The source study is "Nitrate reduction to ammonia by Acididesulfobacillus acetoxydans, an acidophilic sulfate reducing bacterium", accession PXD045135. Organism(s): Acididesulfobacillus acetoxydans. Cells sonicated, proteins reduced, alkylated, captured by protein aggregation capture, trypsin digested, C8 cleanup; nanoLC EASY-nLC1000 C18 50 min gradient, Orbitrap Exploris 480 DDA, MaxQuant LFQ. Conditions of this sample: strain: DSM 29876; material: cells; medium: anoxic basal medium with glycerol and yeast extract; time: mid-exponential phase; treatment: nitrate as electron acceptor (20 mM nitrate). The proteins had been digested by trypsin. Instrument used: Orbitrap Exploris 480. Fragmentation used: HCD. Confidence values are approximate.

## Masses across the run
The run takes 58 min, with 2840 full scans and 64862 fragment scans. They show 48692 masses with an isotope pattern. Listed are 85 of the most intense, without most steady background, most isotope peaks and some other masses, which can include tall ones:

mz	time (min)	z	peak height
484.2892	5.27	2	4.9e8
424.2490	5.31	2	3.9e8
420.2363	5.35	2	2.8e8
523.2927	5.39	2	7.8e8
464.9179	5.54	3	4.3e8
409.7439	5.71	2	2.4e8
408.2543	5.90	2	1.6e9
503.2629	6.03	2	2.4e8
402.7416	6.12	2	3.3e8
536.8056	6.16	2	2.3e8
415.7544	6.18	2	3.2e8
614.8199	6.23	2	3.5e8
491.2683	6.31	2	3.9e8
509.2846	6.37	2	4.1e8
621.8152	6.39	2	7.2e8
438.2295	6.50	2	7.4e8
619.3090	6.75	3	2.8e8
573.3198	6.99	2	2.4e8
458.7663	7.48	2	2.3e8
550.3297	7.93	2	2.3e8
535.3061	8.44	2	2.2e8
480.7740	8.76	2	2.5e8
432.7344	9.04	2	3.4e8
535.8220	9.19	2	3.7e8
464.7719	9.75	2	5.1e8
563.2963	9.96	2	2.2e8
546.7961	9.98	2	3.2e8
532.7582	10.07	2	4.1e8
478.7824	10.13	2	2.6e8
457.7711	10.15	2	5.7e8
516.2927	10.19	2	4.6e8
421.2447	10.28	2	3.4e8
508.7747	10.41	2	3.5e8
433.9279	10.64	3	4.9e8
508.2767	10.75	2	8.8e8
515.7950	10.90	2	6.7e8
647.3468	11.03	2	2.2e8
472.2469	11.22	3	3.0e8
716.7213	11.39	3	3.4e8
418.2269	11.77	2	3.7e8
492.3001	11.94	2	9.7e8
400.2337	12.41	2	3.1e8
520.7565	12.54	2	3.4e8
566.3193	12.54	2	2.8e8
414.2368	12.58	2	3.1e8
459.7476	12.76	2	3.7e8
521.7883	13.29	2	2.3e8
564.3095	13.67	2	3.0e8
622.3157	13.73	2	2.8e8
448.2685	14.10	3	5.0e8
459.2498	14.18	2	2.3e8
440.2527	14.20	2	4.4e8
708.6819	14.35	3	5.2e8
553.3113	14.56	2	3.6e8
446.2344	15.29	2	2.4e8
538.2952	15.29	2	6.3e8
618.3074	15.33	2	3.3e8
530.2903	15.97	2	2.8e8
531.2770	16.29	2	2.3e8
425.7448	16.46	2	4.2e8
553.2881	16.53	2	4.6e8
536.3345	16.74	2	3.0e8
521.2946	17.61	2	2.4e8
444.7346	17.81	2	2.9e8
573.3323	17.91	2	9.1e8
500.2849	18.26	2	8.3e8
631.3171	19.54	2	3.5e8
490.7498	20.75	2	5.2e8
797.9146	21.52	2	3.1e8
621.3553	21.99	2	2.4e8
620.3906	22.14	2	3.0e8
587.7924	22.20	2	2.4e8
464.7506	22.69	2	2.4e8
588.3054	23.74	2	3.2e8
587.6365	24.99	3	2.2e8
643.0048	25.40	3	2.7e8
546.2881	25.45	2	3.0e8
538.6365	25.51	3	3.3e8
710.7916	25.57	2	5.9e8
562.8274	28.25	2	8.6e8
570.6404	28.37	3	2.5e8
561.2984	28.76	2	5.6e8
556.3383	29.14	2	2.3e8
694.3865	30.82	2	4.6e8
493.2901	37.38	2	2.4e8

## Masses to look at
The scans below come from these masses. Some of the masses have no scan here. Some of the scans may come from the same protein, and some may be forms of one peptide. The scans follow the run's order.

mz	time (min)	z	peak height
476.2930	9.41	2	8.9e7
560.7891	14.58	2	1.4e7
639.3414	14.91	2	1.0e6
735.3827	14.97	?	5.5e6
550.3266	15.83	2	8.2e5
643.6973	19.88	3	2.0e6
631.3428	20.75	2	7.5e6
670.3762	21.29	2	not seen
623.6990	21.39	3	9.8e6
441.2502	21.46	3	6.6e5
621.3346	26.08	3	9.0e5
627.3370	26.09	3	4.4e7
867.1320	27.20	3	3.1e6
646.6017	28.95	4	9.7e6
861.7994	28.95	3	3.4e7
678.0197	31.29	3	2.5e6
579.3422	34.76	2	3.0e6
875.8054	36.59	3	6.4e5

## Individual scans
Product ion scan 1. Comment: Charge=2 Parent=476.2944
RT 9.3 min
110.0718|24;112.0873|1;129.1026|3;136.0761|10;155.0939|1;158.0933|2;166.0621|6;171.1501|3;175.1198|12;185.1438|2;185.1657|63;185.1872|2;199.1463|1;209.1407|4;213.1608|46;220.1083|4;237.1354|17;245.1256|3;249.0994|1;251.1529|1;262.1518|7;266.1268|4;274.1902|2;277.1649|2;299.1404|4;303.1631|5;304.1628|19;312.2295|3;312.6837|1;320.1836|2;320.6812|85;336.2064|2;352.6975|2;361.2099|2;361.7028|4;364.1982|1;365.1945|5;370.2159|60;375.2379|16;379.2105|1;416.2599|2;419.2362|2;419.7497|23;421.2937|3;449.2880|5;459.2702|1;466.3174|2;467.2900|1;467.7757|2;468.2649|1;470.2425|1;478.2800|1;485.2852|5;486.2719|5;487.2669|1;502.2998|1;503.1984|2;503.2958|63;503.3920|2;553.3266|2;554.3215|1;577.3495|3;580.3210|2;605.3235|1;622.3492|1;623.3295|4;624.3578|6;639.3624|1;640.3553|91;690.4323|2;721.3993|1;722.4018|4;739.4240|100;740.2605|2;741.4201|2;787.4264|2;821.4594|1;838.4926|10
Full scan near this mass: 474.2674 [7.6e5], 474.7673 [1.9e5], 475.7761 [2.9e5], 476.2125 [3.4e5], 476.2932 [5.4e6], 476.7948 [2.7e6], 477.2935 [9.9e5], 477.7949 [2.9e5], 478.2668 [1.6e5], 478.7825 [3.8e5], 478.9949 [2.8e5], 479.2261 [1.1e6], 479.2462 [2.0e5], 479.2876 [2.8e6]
First choice: LVVHQLSR (prob. 99%)
From: Uncharacterized protein (DEACI_1604, A0A8S0WXG5)
Peaks accounted for:
110.0718,imm H
112.0873,imm R-NH3
158.0933,y1-NH3
171.1501,int. VV-CO
175.1198,y1
185.1657,a2
199.1463,int. VV
209.1407,int. VH-CO
213.1608,b2
237.1354,int. VH
245.1256,y2-NH3
262.1518,y2
266.1268,int. HQ
312.2295,b3
320.6812,y5²⁺
336.2064,int. VVH
361.2099,y6-H2O²⁺
361.7028,y6-NH3²⁺
365.1945,int. VHQ
370.2159,y6²⁺
375.2379,y3
379.2105,int. HQL
419.7497,y7²⁺
421.2937,a4
449.2880,b4
467.2900,parent-H2O²⁺
467.7757,parent-NH3²⁺
478.2800,int. VHQL
485.2852,y4-H2O
486.2719,y4-NH3
503.2958,y4
577.3495,b5
622.3492,y5-H2O
623.3295,y5-NH3
640.3553,y5
690.4323,b6
722.4018,y6-NH3
739.4240,y6
821.4594,y7-NH3
838.4926,y7

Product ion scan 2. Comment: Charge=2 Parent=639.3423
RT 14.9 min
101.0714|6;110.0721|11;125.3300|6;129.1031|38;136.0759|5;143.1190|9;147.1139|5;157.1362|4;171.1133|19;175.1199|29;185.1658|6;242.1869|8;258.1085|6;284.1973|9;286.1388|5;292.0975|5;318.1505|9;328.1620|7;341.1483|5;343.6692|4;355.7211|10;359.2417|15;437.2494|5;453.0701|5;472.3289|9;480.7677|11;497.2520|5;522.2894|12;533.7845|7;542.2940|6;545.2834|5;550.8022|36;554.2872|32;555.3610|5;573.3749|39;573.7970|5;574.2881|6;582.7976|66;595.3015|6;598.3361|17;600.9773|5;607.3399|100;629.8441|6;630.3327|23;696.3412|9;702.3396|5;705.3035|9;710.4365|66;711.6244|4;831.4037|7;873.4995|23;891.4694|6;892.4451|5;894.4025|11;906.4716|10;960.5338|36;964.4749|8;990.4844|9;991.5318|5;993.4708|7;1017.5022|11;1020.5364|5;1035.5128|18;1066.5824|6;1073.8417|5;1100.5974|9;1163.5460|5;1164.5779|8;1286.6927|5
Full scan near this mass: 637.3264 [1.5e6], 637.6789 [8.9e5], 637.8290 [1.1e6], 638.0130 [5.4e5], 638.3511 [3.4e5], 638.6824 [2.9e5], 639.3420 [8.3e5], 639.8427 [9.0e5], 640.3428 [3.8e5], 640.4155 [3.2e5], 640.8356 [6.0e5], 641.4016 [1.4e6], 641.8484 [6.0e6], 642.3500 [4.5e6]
First choice: IGM(+15.99)SYHTLAIR (prob. 99%)
From: Uncharacterized protein (DEACI_1604, A0A8S0WXG5)
Peaks accounted for:
110.0721,imm H
136.0759,imm Y
143.1190,a2
171.1133,b2
175.1199,y1
292.0975,int. GM(+15.99)S
318.1505,b3
355.7211,y6²⁺
359.2417,y3
437.2494,y7²⁺
472.3289,y4
480.7677,y8²⁺
522.2894,y9-CH4SO²⁺
545.2834,y9-H2O²⁺
550.8022,y10-CH4SO²⁺
554.2872,y9²⁺
555.3610,y5-H2O
573.3749,y5
573.7970,y10-H2O²⁺
574.2881,y10-NH3²⁺
582.7976,y10²⁺
607.3399,parent-CH4SO²⁺
630.3327,parent-H2O²⁺
705.3035,b6
710.4365,y6
873.4995,y7
960.5338,y8
990.4844,b9
1100.5974,y10-CH4SO
1164.5779,y10

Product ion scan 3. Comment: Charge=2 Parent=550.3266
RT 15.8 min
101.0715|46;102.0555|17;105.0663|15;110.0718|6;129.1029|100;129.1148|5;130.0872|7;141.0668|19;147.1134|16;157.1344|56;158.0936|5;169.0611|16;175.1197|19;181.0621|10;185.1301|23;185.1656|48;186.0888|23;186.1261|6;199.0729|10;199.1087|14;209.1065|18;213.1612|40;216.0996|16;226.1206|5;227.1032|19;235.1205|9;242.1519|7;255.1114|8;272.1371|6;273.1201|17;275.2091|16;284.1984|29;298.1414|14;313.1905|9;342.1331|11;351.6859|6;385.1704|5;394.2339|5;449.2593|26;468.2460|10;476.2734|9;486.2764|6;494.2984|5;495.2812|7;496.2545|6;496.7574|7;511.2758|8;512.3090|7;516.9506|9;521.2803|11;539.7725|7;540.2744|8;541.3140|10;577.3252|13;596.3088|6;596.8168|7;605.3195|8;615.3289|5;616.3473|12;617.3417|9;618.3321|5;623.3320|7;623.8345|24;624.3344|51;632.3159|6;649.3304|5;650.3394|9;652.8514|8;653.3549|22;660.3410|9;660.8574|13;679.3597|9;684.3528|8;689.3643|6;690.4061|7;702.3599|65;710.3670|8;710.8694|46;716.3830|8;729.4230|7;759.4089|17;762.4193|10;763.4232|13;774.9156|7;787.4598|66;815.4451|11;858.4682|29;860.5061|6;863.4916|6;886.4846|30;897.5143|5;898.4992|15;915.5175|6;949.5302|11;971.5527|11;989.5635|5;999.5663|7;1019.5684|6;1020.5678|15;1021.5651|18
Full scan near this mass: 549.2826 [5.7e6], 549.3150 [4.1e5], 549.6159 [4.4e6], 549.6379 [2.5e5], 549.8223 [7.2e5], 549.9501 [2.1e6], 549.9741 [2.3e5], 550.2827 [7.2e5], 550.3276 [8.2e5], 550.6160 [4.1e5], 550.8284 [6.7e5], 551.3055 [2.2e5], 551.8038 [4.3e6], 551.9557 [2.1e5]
First choice: AIQPLTTVEK (prob. 95%)
From: Uncharacterized protein (DEACI_1604, A0A8S0WXG5)
Peaks accounted for:
101.0715,imm Q
102.0555,imm E
129.1029,y1-H2O
130.0872,y1-NH3
147.1134,y1
157.1344,a2
185.1301,b2
313.1905,b3
394.2339,y7²⁺
449.2593,y8-H2O²⁺
476.2734,y4
541.3140,parent-H2O²⁺
577.3252,y5
690.4061,y6
787.4598,y7
897.5143,y8-H2O
898.4992,y8-NH3
915.5175,y8

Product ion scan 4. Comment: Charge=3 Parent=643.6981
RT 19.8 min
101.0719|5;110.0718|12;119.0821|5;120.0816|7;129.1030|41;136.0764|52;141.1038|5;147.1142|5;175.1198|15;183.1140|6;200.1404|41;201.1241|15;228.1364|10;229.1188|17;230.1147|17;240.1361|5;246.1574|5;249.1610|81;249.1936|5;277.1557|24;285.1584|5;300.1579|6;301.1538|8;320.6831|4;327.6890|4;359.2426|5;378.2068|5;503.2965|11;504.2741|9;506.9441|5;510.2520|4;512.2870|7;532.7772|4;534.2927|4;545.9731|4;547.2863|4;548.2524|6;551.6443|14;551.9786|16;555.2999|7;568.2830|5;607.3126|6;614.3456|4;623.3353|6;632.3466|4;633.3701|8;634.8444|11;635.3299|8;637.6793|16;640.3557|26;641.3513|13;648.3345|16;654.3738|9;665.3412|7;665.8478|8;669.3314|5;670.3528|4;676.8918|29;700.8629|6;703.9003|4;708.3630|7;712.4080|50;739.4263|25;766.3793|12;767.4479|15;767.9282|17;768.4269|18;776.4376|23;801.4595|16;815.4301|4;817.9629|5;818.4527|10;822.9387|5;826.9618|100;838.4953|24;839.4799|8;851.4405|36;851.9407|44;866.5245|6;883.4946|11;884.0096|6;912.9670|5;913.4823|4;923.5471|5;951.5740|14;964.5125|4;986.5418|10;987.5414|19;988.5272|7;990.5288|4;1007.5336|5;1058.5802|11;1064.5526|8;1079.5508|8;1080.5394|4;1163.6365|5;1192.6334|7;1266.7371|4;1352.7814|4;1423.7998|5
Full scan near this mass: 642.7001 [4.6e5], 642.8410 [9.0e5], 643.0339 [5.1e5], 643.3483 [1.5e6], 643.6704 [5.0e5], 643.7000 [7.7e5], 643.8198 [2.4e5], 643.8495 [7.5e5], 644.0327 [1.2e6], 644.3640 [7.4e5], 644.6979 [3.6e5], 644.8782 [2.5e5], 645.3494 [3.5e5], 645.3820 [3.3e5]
Relative to scan 1, the neutral mass is about 977.50 Da heavier. Shared peaks include that scan's y1, y4, y5, y5²⁺, y6 and y7.
First choice: YITQASGEKLVVHQLSR (prob. 99%)
From: Uncharacterized protein (DEACI_1604, A0A8S0WXG5)
Peaks accounted for:
101.0719,imm Q
110.0718,imm H
136.0764,imm Y
175.1198,y1
183.1140,int. LS-H2O
201.1241,int. LS
230.1147,int. TQ
249.1610,a2
277.1557,b2
301.1538,int. TQA
320.6831,y5²⁺
378.2068,b3
503.2965,y4
551.6443,y15³⁺
551.9786,y15³⁺ 13C
623.3353,y5-NH3
633.3701,y11²⁺
637.6793,parent-H2O³⁺
640.3557,y5
676.8918,y12²⁺
703.9003,y13-NH3²⁺
712.4080,y13²⁺
739.4263,y6
767.9282,y14-NH3²⁺
768.4269,y14-NH3²⁺ 13C
776.4376,y14²⁺
817.9629,y15-H2O²⁺
818.4527,y15-NH3²⁺
826.9618,y15²⁺
838.4953,y7
883.4946,y16²⁺
951.5740,y8
1352.7814,y12
1423.7998,y13
Apparently also in the isolation window: IRGNNVLVGPAAVEHLDR [z=3] - b5 555.2999, b6 654.3738, y5 669.3314, b8 866.5245, b9 923.5471, y9 1007.5336, y10 1064.5526

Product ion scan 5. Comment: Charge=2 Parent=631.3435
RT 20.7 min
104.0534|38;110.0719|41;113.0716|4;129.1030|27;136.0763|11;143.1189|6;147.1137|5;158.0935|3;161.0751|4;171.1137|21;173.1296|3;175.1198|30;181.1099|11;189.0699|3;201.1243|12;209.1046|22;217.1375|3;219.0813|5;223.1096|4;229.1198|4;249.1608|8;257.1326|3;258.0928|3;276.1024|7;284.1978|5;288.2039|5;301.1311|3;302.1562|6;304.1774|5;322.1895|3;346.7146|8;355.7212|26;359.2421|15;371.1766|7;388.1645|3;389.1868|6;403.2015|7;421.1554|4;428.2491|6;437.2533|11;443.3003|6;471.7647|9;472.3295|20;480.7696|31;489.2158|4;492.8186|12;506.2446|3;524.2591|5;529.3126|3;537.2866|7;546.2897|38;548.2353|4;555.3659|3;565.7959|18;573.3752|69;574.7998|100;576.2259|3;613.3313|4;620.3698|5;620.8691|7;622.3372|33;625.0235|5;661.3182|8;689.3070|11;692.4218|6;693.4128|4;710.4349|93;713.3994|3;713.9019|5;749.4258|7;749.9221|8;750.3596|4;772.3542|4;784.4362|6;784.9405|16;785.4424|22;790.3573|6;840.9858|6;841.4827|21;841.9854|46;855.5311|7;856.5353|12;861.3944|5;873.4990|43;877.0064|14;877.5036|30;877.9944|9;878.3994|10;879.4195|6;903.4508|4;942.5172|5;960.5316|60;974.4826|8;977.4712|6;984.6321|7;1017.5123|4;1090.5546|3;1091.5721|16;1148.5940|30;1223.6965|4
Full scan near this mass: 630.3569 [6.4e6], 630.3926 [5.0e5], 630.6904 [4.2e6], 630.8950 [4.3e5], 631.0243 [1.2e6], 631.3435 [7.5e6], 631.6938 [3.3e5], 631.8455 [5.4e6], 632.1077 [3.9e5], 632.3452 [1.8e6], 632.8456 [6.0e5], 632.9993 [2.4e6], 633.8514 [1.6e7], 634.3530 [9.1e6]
Against scan 2, this peptide measures about 16.00 Da lighter. Shared peaks include scan 2's y4, y5, y6, y6²⁺, y7, y7²⁺, y8 and y8²⁺. Moved by the same mass, divided by the ion's charge: that scan's b3 to 302.1562, b6 to 689.3070, b9 to 974.4826, y9²⁺ to 546.2897, y10 to 1148.5940.
First choice: IGMSYHTLAIR (prob. 99%)
From: Uncharacterized protein (DEACI_1604, A0A8S0WXG5)
Peaks accounted for:
104.0534,imm M
110.0719,imm H
136.0763,imm Y
143.1189,a2
158.0935,y1-NH3
161.0751,int. GM-CO
171.1137,b2
175.1198,y1
189.0699,int. GM
219.0813,int. MS
258.0928,int. GMS-H2O
276.1024,int. GMS
288.2039,y2
301.1311,int. YH
302.1562,b3
346.7146,y6-H2O²⁺
355.7212,y6²⁺
359.2421,y3
371.1766,b4-H2O
388.1645,int. SYH
389.1868,b4
428.2491,y7-H2O²⁺
437.2533,y7²⁺
471.7647,y8-H2O²⁺
472.3295,y4
480.7696,y8²⁺
489.2158,int. SYHT
537.2866,y9-H2O²⁺
546.2897,y9²⁺
555.3659,y5-H2O
565.7959,y10-H2O²⁺
573.3752,y5
574.7998,y10²⁺
622.3372,parent-H2O²⁺
661.3182,a6
689.3070,b6
692.4218,y6-H2O
693.4128,y6-NH3
710.4349,y6
772.3542,b7-H2O
790.3573,b7
873.4990,y7
903.4508,b8
942.5172,y8-H2O
960.5316,y8
974.4826,b9
1091.5721,y9
1148.5940,y10

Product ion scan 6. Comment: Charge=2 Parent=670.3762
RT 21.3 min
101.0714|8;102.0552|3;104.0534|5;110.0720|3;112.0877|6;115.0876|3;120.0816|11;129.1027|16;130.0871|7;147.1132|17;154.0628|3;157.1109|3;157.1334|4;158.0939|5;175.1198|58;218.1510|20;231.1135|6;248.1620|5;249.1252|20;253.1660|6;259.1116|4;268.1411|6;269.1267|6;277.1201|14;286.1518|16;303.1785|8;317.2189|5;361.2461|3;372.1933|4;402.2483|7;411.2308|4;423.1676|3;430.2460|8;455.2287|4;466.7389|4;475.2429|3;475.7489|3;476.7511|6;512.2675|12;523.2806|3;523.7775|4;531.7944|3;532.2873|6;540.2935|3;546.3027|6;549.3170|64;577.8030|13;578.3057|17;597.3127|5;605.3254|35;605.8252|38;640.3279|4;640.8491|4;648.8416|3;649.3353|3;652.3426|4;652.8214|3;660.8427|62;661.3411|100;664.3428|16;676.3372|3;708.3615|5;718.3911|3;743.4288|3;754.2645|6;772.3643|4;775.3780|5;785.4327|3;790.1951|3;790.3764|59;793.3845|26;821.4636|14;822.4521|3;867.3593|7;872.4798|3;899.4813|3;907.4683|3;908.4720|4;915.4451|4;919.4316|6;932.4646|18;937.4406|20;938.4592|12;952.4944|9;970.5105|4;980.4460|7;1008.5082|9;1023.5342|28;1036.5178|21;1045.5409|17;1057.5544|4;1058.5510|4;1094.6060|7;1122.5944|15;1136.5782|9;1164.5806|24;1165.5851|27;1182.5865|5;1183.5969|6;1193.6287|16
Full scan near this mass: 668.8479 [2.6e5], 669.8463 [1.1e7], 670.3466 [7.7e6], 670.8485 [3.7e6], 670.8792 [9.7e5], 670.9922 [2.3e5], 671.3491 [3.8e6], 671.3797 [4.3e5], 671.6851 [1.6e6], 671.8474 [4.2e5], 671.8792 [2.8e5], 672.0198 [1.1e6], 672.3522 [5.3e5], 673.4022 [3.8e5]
First choice: RPVPEELMAVAK (prob. 90%)
From: Uncharacterized protein (DEACI_1604, A0A8S0WXG5)
Peaks accounted for:
102.0552,imm E
104.0534,imm M
112.0877,imm R-NH3
129.1027,y1-H2O
130.0871,y1-NH3
147.1132,y1
218.1510,y2
317.2189,y3
411.2308,b7²⁺
476.7511,b8²⁺
512.2675,b9²⁺
597.3127,b11²⁺
708.3615,b6
821.4636,b7
952.4944,b8
970.5105,y9-NH3
1023.5342,b9
1094.6060,a10
1122.5944,b10
1193.6287,b11
Apparently also in the isolation window: EFLREDFVQR [z=2] - y1 175.1198, b2 277.1201, y2 303.1785, y3 402.2483, b4 546.3027, y4 549.3170, y5 664.3428, b6 790.3764, y6 793.3845, b7 937.4406, b8 1036.5178

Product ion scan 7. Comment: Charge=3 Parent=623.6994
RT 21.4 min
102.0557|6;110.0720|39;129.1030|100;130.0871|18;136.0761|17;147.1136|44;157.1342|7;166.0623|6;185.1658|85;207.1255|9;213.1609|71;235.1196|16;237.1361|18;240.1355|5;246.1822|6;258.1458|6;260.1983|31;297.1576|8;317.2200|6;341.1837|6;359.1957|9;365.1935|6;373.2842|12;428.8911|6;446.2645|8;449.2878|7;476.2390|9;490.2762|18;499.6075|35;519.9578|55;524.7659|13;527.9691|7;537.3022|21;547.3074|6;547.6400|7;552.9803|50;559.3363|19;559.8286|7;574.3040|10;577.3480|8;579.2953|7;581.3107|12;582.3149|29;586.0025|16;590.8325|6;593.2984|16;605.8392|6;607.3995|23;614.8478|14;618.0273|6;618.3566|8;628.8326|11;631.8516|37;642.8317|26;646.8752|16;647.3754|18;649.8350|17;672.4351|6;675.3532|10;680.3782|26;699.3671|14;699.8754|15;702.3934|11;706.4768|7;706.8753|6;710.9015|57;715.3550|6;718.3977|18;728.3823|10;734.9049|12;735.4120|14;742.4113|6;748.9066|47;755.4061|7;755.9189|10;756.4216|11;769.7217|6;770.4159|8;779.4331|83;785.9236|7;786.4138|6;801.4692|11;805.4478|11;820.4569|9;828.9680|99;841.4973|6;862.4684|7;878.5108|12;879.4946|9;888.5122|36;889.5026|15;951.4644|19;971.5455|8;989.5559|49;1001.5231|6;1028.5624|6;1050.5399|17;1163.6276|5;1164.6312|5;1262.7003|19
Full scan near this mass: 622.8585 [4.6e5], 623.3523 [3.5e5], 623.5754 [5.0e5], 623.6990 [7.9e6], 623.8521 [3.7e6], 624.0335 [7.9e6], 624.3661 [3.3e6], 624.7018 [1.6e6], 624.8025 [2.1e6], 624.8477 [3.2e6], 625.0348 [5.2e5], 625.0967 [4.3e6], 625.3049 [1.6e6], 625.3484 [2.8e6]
Compared with scan 1, this peptide measures about 917.50 Da heavier. The peaks in common include scan 1's b2, b4 and b5. Shifted by that mass, divided by the ion's charge: that scan's y5²⁺ to 779.4331 (y13²⁺ here), y6²⁺ to 828.9680 (y14²⁺ here), y7²⁺ to 878.5108 (y15²⁺ here).
First choice: LVVHQLSRDDVPHLLK (prob. 99%)
From: Uncharacterized protein (DEACI_1604, A0A8S0WXG5)
Peaks accounted for:
110.0720,imm H
129.1030,y1-H2O
130.0871,y1-NH3
147.1136,y1
185.1658,a2
207.1255,int. PH-CO
213.1609,b2
235.1196,int. PH
237.1361,int. VH
260.1983,y2
365.1935,int. VHQ
373.2842,y3
449.2878,b4
519.9578,y13³⁺
552.9803,y14³⁺
559.3363,b5-H2O
577.3480,b5
582.3149,b10²⁺
586.0025,y15³⁺
607.3995,y5
618.0273,parent-NH3³⁺
618.3566,parent-NH3³⁺ 13C
631.8516,b11²⁺
646.8752,y11²⁺
647.3754,y11²⁺ 13C
680.3782,b12²⁺
702.3934,y12-NH3²⁺
710.9015,y12²⁺
748.9066,b13²⁺
779.4331,y13²⁺
805.4478,b14²⁺
820.4569,y14-NH3²⁺
828.9680,y14²⁺
878.5108,y15²⁺
1163.6276,b10
1164.6312,b10 13C
1262.7003,b11

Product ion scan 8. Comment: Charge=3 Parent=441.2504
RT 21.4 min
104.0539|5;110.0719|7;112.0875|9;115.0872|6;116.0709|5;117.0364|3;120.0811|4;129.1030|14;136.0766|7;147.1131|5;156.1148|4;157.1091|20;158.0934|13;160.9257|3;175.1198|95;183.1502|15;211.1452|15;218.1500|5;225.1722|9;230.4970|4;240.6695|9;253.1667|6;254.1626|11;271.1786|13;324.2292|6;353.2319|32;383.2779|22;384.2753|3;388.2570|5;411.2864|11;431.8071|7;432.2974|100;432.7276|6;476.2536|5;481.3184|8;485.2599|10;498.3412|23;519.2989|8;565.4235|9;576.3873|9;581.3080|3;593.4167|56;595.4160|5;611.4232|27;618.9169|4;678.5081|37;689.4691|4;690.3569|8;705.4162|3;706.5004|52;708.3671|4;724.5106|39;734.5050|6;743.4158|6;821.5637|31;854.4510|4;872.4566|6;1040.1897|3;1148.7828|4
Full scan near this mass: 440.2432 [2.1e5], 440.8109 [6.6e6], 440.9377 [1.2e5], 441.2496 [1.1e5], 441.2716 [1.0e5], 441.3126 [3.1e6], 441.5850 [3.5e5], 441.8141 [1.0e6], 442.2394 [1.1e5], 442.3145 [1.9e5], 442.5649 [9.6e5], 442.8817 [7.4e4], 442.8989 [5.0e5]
First choice: RPVPEE(-18.01)LMAVAK (prob. 25%) or RPVPE(-18.01)ELMAVAK (prob. 15%) or something else (prob. 60%)
These differ only in where the modification sits.
From: Uncharacterized protein (DEACI_1604, A0A8S0WXG5), if the peptide is right
Fragments explained for the leading candidate:
104.0539,imm M
112.0875,imm R-NH3
129.1030,y1-H2O
147.1131,y1
218.1500,y2
254.1626,b2
353.2319,b3
388.2570,y4
476.2536,y9-H2O²⁺
485.2599,y9²⁺
519.2989,y5
690.3569,b6
743.4158,y7
854.4510,y8-H2O
872.4566,y8

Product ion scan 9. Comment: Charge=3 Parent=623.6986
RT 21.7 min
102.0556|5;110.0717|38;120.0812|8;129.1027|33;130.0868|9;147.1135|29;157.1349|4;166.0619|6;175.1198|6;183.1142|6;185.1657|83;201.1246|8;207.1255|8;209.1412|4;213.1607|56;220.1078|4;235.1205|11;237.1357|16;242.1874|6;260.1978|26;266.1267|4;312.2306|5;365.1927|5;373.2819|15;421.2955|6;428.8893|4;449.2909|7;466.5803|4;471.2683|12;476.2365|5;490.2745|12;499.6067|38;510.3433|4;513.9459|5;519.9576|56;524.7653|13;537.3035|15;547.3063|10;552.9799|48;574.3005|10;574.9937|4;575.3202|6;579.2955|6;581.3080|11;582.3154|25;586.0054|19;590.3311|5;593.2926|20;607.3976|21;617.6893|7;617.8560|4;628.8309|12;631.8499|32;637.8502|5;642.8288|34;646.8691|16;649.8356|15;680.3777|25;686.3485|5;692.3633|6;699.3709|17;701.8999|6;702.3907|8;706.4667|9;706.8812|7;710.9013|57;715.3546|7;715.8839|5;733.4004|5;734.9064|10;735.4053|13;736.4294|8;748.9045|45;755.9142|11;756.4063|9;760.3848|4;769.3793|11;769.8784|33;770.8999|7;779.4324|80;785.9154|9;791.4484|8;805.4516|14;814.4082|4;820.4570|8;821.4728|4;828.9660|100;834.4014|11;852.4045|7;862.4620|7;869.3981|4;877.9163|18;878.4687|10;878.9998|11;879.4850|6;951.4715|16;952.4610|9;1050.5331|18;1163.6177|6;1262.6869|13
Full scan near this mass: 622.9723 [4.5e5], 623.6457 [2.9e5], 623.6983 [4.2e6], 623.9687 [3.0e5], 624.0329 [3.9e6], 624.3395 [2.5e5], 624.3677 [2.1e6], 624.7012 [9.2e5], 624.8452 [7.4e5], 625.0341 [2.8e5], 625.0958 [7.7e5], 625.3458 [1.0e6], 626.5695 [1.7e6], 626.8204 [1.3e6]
The same precursor as scan 7 and at about the same time. Shared peaks include that scan's y5, y11²⁺, y12²⁺, y13²⁺, y13³⁺, y14²⁺, y14³⁺ and y15³⁺.
First choice: LVVHQLSRDDVPHLLK (prob. 99%)
From: Uncharacterized protein (DEACI_1604, A0A8S0WXG5)
Peaks accounted for:
110.0717,imm H
129.1027,y1-H2O
130.0868,y1-NH3
147.1135,y1
183.1142,int. LS-H2O
185.1657,a2
201.1246,int. LS
207.1255,int. PH-CO
209.1412,int. VH-CO
213.1607,b2
235.1205,int. PH
237.1357,int. VH
242.1874,y2-H2O
260.1978,y2
266.1267,int. HQ
312.2306,b3
365.1927,int. VHQ
373.2819,y3
421.2955,a4
449.2909,b4
510.3433,y4
519.9576,y13³⁺
552.9799,y14³⁺
582.3154,b10²⁺
586.0054,y15³⁺
590.3311,y10²⁺
607.3976,y5
617.6893,parent-H2O³⁺
631.8499,b11²⁺
646.8691,y11²⁺
680.3777,b12²⁺
701.8999,y12-H2O²⁺
702.3907,y12-NH3²⁺
706.4667,y6
710.9013,y12²⁺
748.9045,b13²⁺
779.4324,y13²⁺
805.4516,b14²⁺
820.4570,y14-NH3²⁺
828.9660,y14²⁺
1163.6177,b10
1262.6869,b11

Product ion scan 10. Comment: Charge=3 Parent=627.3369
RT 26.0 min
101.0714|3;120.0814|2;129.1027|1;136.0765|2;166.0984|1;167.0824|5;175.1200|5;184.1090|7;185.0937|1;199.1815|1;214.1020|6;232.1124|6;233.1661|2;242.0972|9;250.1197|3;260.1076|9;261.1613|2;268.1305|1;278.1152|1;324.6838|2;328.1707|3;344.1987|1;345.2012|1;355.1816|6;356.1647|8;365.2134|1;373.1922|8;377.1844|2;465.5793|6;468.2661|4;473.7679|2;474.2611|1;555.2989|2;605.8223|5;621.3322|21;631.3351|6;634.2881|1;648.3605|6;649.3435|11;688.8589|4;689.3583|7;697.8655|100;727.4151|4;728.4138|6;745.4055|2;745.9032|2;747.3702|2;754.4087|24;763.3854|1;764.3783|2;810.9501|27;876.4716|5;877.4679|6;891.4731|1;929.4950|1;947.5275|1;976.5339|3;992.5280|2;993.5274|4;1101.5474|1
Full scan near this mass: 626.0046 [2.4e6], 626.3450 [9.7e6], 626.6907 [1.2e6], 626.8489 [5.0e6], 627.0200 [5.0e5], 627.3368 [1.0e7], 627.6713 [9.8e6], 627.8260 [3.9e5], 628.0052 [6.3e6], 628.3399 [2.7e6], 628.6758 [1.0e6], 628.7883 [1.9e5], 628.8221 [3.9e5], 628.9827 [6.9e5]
First choice: QMILPSTYGQIPGYRR (prob. 99%)
From: Uncharacterized protein (DEACI_1604, A0A8S0WXG5)
Peaks accounted for:
101.0714,a1
136.0765,imm Y
167.0824,int. PS-H2O
175.1200,y1
185.0937,int. PS
232.1124,a2
242.0972,b2-H2O
260.1076,b2
324.6838,y5²⁺
345.2012,a3
355.1816,b3-H2O
356.1647,b3-NH3
373.1922,b3
468.2661,b4-H2O
473.7679,y8²⁺
555.2989,y9²⁺
605.8223,y10²⁺
621.3322,parent-H2O³⁺
631.3351,y5-NH3
634.2881,int. PSTYGQ
648.3605,y5
649.3435,y11²⁺
688.8589,y12-H2O²⁺
689.3583,y12-NH3²⁺
697.8655,y12²⁺
745.4055,y13-H2O²⁺
745.9032,y13-H2O²⁺ 13C
754.4087,y13²⁺
810.9501,y14²⁺
876.4716,y15²⁺
929.4950,y8-NH3
1101.5474,b10-H2O

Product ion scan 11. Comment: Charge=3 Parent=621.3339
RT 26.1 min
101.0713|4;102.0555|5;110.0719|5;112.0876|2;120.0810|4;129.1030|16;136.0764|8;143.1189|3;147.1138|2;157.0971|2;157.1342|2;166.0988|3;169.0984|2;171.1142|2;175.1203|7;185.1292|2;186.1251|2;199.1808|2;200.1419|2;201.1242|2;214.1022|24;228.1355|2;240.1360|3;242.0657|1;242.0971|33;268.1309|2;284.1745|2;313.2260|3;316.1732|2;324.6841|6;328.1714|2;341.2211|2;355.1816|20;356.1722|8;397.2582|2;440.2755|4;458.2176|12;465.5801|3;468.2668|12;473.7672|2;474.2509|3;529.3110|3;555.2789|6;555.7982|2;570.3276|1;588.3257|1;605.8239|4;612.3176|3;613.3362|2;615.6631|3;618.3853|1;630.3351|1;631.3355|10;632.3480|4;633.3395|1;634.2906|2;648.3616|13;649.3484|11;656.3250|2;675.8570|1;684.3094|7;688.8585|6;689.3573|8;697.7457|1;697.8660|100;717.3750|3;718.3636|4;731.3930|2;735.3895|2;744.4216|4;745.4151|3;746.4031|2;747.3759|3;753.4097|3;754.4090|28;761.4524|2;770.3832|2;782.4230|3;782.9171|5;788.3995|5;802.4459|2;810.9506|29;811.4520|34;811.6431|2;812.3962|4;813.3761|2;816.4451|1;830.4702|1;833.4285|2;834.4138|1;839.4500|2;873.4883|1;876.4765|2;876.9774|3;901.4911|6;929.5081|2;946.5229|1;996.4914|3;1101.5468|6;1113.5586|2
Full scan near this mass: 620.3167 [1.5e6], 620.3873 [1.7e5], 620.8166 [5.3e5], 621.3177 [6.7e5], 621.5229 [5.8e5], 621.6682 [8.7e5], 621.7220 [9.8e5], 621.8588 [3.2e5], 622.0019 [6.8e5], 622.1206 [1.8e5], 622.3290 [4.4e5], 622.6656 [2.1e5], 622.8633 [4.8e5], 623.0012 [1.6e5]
First choice: no confident match

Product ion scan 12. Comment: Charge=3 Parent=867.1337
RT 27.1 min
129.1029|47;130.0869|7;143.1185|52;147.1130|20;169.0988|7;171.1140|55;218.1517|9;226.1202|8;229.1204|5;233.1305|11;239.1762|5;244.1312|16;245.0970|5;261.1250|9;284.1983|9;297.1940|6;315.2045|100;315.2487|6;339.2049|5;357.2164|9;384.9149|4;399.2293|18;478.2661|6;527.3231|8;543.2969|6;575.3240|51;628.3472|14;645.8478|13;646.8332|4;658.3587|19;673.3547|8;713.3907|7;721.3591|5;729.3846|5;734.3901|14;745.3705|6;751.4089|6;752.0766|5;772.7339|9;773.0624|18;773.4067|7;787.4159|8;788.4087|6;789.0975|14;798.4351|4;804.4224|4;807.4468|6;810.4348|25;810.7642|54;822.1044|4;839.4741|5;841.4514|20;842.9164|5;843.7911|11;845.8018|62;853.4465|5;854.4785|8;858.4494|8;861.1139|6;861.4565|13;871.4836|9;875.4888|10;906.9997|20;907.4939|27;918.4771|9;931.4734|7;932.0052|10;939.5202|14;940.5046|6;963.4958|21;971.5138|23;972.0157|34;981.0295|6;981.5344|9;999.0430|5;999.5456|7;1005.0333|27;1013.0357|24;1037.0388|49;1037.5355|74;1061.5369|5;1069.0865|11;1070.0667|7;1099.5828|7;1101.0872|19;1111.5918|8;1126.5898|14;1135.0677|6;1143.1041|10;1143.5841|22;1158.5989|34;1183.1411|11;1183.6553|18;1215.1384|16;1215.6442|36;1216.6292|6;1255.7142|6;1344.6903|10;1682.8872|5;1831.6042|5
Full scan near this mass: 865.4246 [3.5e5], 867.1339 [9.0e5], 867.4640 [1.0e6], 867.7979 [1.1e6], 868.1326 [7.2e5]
First choice: AVLDKMEAQLRPVETPM(+15.99)VPYPAK (prob. 99%)
From: Uncharacterized protein (DEACI_1604, A0A8S0WXG5)
Peaks accounted for:
129.1029,y1-H2O
130.0869,y1-NH3
143.1185,a2
147.1130,y1
169.0988,int. PA
171.1140,b2
218.1517,y2
229.1204,int. LD
233.1305,int. PY-CO
244.1312,int. DK
245.0970,int. PM(+15.99)
261.1250,int. PY
284.1983,b3
297.1940,y3-H2O
315.2045,y3
357.2164,int. LDK
399.2293,b4
478.2661,y4
527.3231,b5
575.3240,y5
628.3472,b11²⁺
658.3587,b6
772.7339,y20³⁺
773.0624,y20³⁺ 13C
787.4159,b7
798.4351,y14-H2O²⁺
807.4468,y14²⁺
810.4348,y21³⁺
810.7642,y21³⁺ 13C
839.4741,y15-CH4SO²⁺
841.4514,b15²⁺
845.8018,parent-CH4SO³⁺
854.4785,y8-CH4SO
858.4494,b8
861.1139,parent-H2O³⁺
861.4565,parent-NH3³⁺
871.4836,y15²⁺
906.9997,y16²⁺
907.4939,y16²⁺ 13C
918.4771,y8
939.5202,y17-CH4SO²⁺
963.4958,b17²⁺
971.5138,y17²⁺
972.0157,y17²⁺ 13C
1005.0333,y18-CH4SO²⁺
1013.0357,b18²⁺
1037.0388,y18²⁺
1037.5355,y18²⁺ 13C
1061.5369,b19²⁺
1069.0865,y19-CH4SO²⁺
1099.5828,b10
1101.0872,y19²⁺
1143.1041,b20²⁺
1158.5989,y20²⁺
1183.1411,y21-CH4SO²⁺
1215.1384,y21²⁺
1215.6442,y21²⁺ 13C
1255.7142,b11
1344.6903,y12

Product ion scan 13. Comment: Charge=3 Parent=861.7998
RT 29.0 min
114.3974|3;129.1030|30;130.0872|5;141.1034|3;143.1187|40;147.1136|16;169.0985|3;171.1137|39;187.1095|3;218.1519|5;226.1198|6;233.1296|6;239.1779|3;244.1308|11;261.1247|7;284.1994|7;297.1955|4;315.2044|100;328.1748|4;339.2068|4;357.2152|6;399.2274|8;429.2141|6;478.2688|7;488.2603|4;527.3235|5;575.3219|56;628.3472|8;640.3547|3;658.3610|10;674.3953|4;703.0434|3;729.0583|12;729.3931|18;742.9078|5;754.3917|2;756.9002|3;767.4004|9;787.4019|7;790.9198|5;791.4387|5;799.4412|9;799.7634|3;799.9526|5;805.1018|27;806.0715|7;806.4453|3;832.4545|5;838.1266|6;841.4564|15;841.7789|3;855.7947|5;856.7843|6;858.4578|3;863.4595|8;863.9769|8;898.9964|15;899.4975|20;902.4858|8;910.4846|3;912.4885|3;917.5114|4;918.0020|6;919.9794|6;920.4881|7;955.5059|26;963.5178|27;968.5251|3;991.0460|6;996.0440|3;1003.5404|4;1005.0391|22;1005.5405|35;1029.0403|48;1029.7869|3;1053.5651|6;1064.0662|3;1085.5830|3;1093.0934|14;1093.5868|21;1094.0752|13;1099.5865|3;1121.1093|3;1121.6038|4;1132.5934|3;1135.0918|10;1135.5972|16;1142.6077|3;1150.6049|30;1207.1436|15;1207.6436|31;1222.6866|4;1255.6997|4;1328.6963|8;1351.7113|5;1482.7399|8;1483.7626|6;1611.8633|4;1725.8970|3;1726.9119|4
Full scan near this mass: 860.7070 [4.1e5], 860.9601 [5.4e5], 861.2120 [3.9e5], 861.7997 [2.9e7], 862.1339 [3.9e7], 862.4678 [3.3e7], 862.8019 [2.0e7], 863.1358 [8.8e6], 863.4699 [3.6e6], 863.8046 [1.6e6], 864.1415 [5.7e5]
Compared with scan 12, this peptide measures about 16.00 Da lighter. Recurring here: that scan's b11, b11²⁺, b15²⁺, y1, y2, y3, y4 and y5. Moved by the same mass, divided by the ion's charge: that scan's b17²⁺ to 955.5059, b18²⁺ to 1005.0391, b20²⁺ to 1135.0918, y8 to 902.4858, y12 to 1328.6963.
First choice: AVLDKMEAQLRPVETPMVPYPAK (prob. 99%)
From: Uncharacterized protein (DEACI_1604, A0A8S0WXG5)
Peaks accounted for:
129.1030,y1-H2O
130.0872,y1-NH3
141.1034,int. PA-CO
143.1187,a2
147.1136,y1
169.0985,int. PA
171.1137,b2
218.1519,y2
233.1296,int. PY-CO
244.1308,int. DK
261.1247,int. PY
284.1994,b3
297.1955,y3-H2O
315.2044,y3
357.2152,int. LDK
399.2274,b4
429.2141,int. PYPA
478.2688,y4
488.2603,int. LDKM
527.3235,b5
575.3219,y5
628.3472,b11²⁺
640.3547,b6-H2O
658.3610,b6
674.3953,y6
742.9078,y13²⁺
767.4004,y20³⁺
787.4019,b7
799.4412,y14²⁺
805.1018,y21³⁺
832.4545,b15-H2O²⁺
841.4564,b15²⁺
855.7947,parent-H2O³⁺
898.9964,y16²⁺
899.4975,y16²⁺ 13C
902.4858,y8
955.5059,b17²⁺
963.5178,y17²⁺
996.0440,b18-H2O²⁺
1003.5404,y9
1005.0391,b18²⁺
1005.5405,b18²⁺ 13C
1029.0403,y18²⁺
1053.5651,b19²⁺
1093.0934,y19²⁺
1093.5868,y19²⁺ 13C
1099.5865,b10
1132.5934,y10
1135.0918,b20²⁺
1135.5972,b20²⁺ 13C
1150.6049,y20²⁺
1207.1436,y21²⁺
1207.6436,y21²⁺ 13C
1255.6997,b11
1328.6963,y12

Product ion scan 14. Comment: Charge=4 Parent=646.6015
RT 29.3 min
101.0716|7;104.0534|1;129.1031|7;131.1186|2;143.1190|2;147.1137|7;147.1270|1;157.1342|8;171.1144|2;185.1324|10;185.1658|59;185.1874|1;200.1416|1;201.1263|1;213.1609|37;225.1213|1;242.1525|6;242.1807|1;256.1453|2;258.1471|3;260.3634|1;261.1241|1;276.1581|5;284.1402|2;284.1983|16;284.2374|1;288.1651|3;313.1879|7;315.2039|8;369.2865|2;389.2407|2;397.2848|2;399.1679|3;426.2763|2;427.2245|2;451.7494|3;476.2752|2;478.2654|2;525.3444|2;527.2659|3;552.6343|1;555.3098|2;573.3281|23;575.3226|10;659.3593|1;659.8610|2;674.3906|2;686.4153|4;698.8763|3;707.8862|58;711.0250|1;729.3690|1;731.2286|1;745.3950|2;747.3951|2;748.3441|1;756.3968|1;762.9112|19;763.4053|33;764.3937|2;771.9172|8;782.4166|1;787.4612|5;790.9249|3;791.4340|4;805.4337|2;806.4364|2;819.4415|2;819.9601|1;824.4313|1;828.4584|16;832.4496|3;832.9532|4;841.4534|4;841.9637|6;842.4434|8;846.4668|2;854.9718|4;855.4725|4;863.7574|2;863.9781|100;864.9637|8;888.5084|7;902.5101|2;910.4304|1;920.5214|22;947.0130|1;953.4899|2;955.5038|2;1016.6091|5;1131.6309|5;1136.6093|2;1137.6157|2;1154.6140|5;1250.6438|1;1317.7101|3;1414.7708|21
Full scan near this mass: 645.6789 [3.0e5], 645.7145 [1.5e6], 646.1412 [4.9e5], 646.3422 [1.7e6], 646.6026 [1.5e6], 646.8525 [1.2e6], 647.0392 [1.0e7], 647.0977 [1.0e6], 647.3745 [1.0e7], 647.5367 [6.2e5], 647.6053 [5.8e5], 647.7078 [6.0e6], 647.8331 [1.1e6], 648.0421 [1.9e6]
Same neutral mass as scan 13, in a different charge state and at about the same time. Recurring here: scan 13's b3, b15²⁺, b17²⁺, y1, y3, y4, y5 and y6.
First choice: AVLDKMEAQLRPVETPMVPYPAK (prob. 90%)
From: Uncharacterized protein (DEACI_1604, A0A8S0WXG5)
Peaks accounted for:
101.0716,imm Q
104.0534,imm M
129.1031,y1-H2O
143.1190,a2
147.1137,y1
171.1144,b2
200.1416,y2-H2O
201.1263,y2-NH3
284.1983,b3
288.1651,y5²⁺
315.2039,y3
451.7494,y8²⁺
478.2654,y4
575.3226,y5
674.3906,y6
782.4166,b14-NH3²⁺
790.9249,b14²⁺
805.4337,y7
806.4364,y7 13C
832.4496,b15-H2O²⁺
832.9532,b15-H2O²⁺ 13C
841.4534,b15²⁺
854.9718,y15-NH3²⁺
855.4725,y15-NH3²⁺ 13C
955.5038,b17²⁺
Apparently also in the isolation window: VLAIQPWDKTTLPSIEK [z=3] - b2 213.1609, y2 276.1581, y3 389.2407, b4 397.2848, y4 476.2752, b5 525.3444, y5 573.3281, y6 686.4153, y7 787.4612, y8 888.5084, y9 1016.6091, y10 1131.6309, y11 1317.7101, y12 1414.7708

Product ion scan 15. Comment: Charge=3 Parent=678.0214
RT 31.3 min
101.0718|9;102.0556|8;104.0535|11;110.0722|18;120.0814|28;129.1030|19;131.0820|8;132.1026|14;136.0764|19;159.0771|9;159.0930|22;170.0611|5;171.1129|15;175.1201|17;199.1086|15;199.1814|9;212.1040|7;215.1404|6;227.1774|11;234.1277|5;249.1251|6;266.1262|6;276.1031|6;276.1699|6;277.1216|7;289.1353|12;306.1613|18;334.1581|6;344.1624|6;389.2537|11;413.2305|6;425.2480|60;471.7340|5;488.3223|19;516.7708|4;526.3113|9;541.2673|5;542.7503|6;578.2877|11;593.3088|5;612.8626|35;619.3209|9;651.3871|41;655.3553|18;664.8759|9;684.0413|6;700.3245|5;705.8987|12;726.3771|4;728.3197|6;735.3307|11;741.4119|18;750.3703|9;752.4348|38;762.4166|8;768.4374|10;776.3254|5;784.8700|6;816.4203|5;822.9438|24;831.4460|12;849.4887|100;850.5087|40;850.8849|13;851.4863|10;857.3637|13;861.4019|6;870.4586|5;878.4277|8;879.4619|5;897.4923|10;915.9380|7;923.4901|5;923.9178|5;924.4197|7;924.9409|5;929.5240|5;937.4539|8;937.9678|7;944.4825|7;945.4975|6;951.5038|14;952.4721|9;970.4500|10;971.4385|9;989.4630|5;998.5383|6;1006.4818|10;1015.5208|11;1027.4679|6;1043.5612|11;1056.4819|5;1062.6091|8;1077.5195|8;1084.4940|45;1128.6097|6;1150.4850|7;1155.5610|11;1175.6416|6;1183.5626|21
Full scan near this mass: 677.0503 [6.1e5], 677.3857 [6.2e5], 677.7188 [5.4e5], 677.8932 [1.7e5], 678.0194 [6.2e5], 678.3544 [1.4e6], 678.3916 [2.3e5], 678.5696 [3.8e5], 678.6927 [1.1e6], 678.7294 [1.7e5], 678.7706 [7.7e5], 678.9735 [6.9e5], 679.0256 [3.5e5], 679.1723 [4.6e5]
First choice: FEQWHELGGVPTYVLTR (prob. 99%)
From: Uncharacterized protein (DEACI_1604, A0A8S0WXG5)
Peaks accounted for:
101.0718,imm Q
102.0556,imm E
110.0722,imm H
120.0814,imm F
136.0764,imm Y
159.0930,imm W
171.1129,int. LG
175.1201,y1
199.1086,int. PT
215.1404,int. LT
249.1251,a2
276.1699,y2
277.1216,b2
389.2537,y3
425.2480,y7²⁺
488.3223,y4
542.7503,b9²⁺
651.3871,y5
700.3245,a5
728.3197,b5
752.4348,y6
849.4887,y7
857.3637,b6
970.4500,b7
1027.4679,b8
1062.6091,y10
1084.4940,b9
1155.5610,a10
1183.5626,b10
Apparently also in the isolation window: SALPNSEILIHQPLIGGHGLSGQATEIEIHTR [z=5] - b2 159.0771, y3 413.2305, y4 526.3113, y5 655.3553, y6 768.4374, y8 998.5383

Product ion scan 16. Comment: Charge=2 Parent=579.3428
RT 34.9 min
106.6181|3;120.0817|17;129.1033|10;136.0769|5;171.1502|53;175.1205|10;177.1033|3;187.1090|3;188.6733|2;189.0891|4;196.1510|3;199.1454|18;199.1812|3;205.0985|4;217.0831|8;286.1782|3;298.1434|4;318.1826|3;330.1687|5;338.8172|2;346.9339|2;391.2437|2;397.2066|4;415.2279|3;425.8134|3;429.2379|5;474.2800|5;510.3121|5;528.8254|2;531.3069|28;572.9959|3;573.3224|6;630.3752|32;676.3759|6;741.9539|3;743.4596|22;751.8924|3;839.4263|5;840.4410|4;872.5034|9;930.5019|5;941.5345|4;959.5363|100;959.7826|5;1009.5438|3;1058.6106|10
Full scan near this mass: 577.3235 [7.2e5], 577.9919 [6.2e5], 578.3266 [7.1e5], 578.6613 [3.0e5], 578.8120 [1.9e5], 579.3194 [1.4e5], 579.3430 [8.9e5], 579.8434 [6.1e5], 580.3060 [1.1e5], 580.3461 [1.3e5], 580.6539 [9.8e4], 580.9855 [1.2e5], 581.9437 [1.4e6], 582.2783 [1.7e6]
First choice: VVSELVGWLR (prob. 99%)
From: Uncharacterized protein (DEACI_1604, A0A8S0WXG5)
Peaks accounted for:
171.1502,a2
175.1205,y1
187.1090,int. VS
189.0891,int. SE-CO
199.1454,b2
217.0831,int. SE
286.1782,b3
330.1687,int. SEL
397.2066,b4-H2O
429.2379,int. VSEL
474.2800,y3
531.3069,y4
630.3752,y5
743.4596,y6
872.5034,y7
941.5345,y8-H2O
959.5363,y8
1058.6106,y9

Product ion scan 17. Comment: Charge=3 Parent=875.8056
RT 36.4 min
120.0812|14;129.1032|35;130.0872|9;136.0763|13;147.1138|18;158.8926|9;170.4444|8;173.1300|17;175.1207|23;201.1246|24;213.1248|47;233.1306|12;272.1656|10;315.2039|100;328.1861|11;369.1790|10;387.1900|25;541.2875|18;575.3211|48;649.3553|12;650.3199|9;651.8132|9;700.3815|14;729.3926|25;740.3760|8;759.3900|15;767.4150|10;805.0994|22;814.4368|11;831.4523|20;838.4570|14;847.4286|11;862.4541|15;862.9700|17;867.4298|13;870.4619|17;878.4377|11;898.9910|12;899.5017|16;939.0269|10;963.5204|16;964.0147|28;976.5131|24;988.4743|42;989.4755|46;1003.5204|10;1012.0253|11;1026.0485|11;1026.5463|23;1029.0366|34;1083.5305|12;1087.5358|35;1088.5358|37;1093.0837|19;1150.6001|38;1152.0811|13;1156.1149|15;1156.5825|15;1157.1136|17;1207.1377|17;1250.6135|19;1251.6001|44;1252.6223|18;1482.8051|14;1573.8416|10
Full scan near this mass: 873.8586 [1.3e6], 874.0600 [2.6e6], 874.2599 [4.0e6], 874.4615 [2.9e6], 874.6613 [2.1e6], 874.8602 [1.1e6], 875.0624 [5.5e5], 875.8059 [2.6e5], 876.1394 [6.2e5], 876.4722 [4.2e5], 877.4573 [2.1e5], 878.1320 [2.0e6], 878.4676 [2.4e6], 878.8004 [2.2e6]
Relative to scan 13, the neutral mass is about 42.02 Da heavier. The peaks in common include that scan's y9, y16²⁺, y17²⁺, y18²⁺, y19²⁺, y20²⁺, y21²⁺ and y21³⁺. Shifted by that mass, divided by the ion's charge: that scan's b2 to 213.1248, b6 to 700.3815, b11²⁺ to 649.3553, b15²⁺ to 862.4541, b17²⁺ to 976.5131.
First choice: (+42.01)-AVLDKMEAQLRPVETPMVPYPAK (prob. 99%)
From: Uncharacterized protein (DEACI_1604, A0A8S0WXG5)
Peaks accounted for:
129.1032,y1-H2O
130.0872,y1-NH3
136.0763,imm Y
147.1138,y1
201.1246,y2-NH3
213.1248,b2
315.2039,y3
328.1861,int. VLD
575.3211,y5
649.3553,b11²⁺
700.3815,b6
805.0994,y21³⁺
862.4541,b15²⁺
898.9910,y16²⁺
963.5204,y17²⁺
964.0147,y17²⁺ 13C
976.5131,b17²⁺
1003.5204,y9
1026.0485,b18²⁺
1026.5463,b18²⁺ 13C
1029.0366,y18²⁺
1093.0837,y19²⁺
1150.6001,y20²⁺
1156.1149,b20²⁺
1207.1377,y21²⁺

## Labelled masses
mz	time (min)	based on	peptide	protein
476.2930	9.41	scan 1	LVVHQLSR	Uncharacterized protein (A0A8S0WXG5)
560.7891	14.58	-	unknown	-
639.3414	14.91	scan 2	IGM(+15.99)SYHTLAIR	Uncharacterized protein (A0A8S0WXG5)
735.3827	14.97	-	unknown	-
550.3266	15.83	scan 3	AIQPLTTVEK	Uncharacterized protein (A0A8S0WXG5)
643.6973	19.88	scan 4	YITQASGEKLVVHQLSR	Uncharacterized protein (A0A8S0WXG5)
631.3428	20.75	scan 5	IGMSYHTLAIR	Uncharacterized protein (A0A8S0WXG5)
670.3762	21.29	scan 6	RPVPEELMAVAK	Uncharacterized protein (A0A8S0WXG5)
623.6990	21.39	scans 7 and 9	LVVHQLSRDDVPHLLK	Uncharacterized protein (A0A8S0WXG5)
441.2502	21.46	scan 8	RPVPEE(-18.01)LMAVAK (only a guess)	Uncharacterized protein (A0A8S0WXG5), if the peptide is right
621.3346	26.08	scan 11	unknown	-
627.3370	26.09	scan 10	QMILPSTYGQIPGYRR	Uncharacterized protein (A0A8S0WXG5)
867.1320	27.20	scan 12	AVLDKMEAQLRPVETPM(+15.99)VPYPAK	Uncharacterized protein (A0A8S0WXG5)
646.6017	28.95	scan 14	AVLDKMEAQLRPVETPMVPYPAK	Uncharacterized protein (A0A8S0WXG5)
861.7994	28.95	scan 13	AVLDKMEAQLRPVETPMVPYPAK	Uncharacterized protein (A0A8S0WXG5)
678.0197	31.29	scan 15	FEQWHELGGVPTYVLTR	Uncharacterized protein (A0A8S0WXG5)
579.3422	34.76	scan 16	VVSELVGWLR	Uncharacterized protein (A0A8S0WXG5)
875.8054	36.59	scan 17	(+42.01)-AVLDKMEAQLRPVETPMVPYPAK	Uncharacterized protein (A0A8S0WXG5)

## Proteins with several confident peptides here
- Scans 1, 2, 3, 4, 5, 6, 7, 9, 10, 12, 13, 14, 15, 16 and 17: 10 peptides of Uncharacterized protein (DEACI_1604, A0A8S0WXG5). These scans cover residues 2-59, 69-78, 108-118, 167-183 and 198-225 of its 227 residues. Scan 8 may belong here too.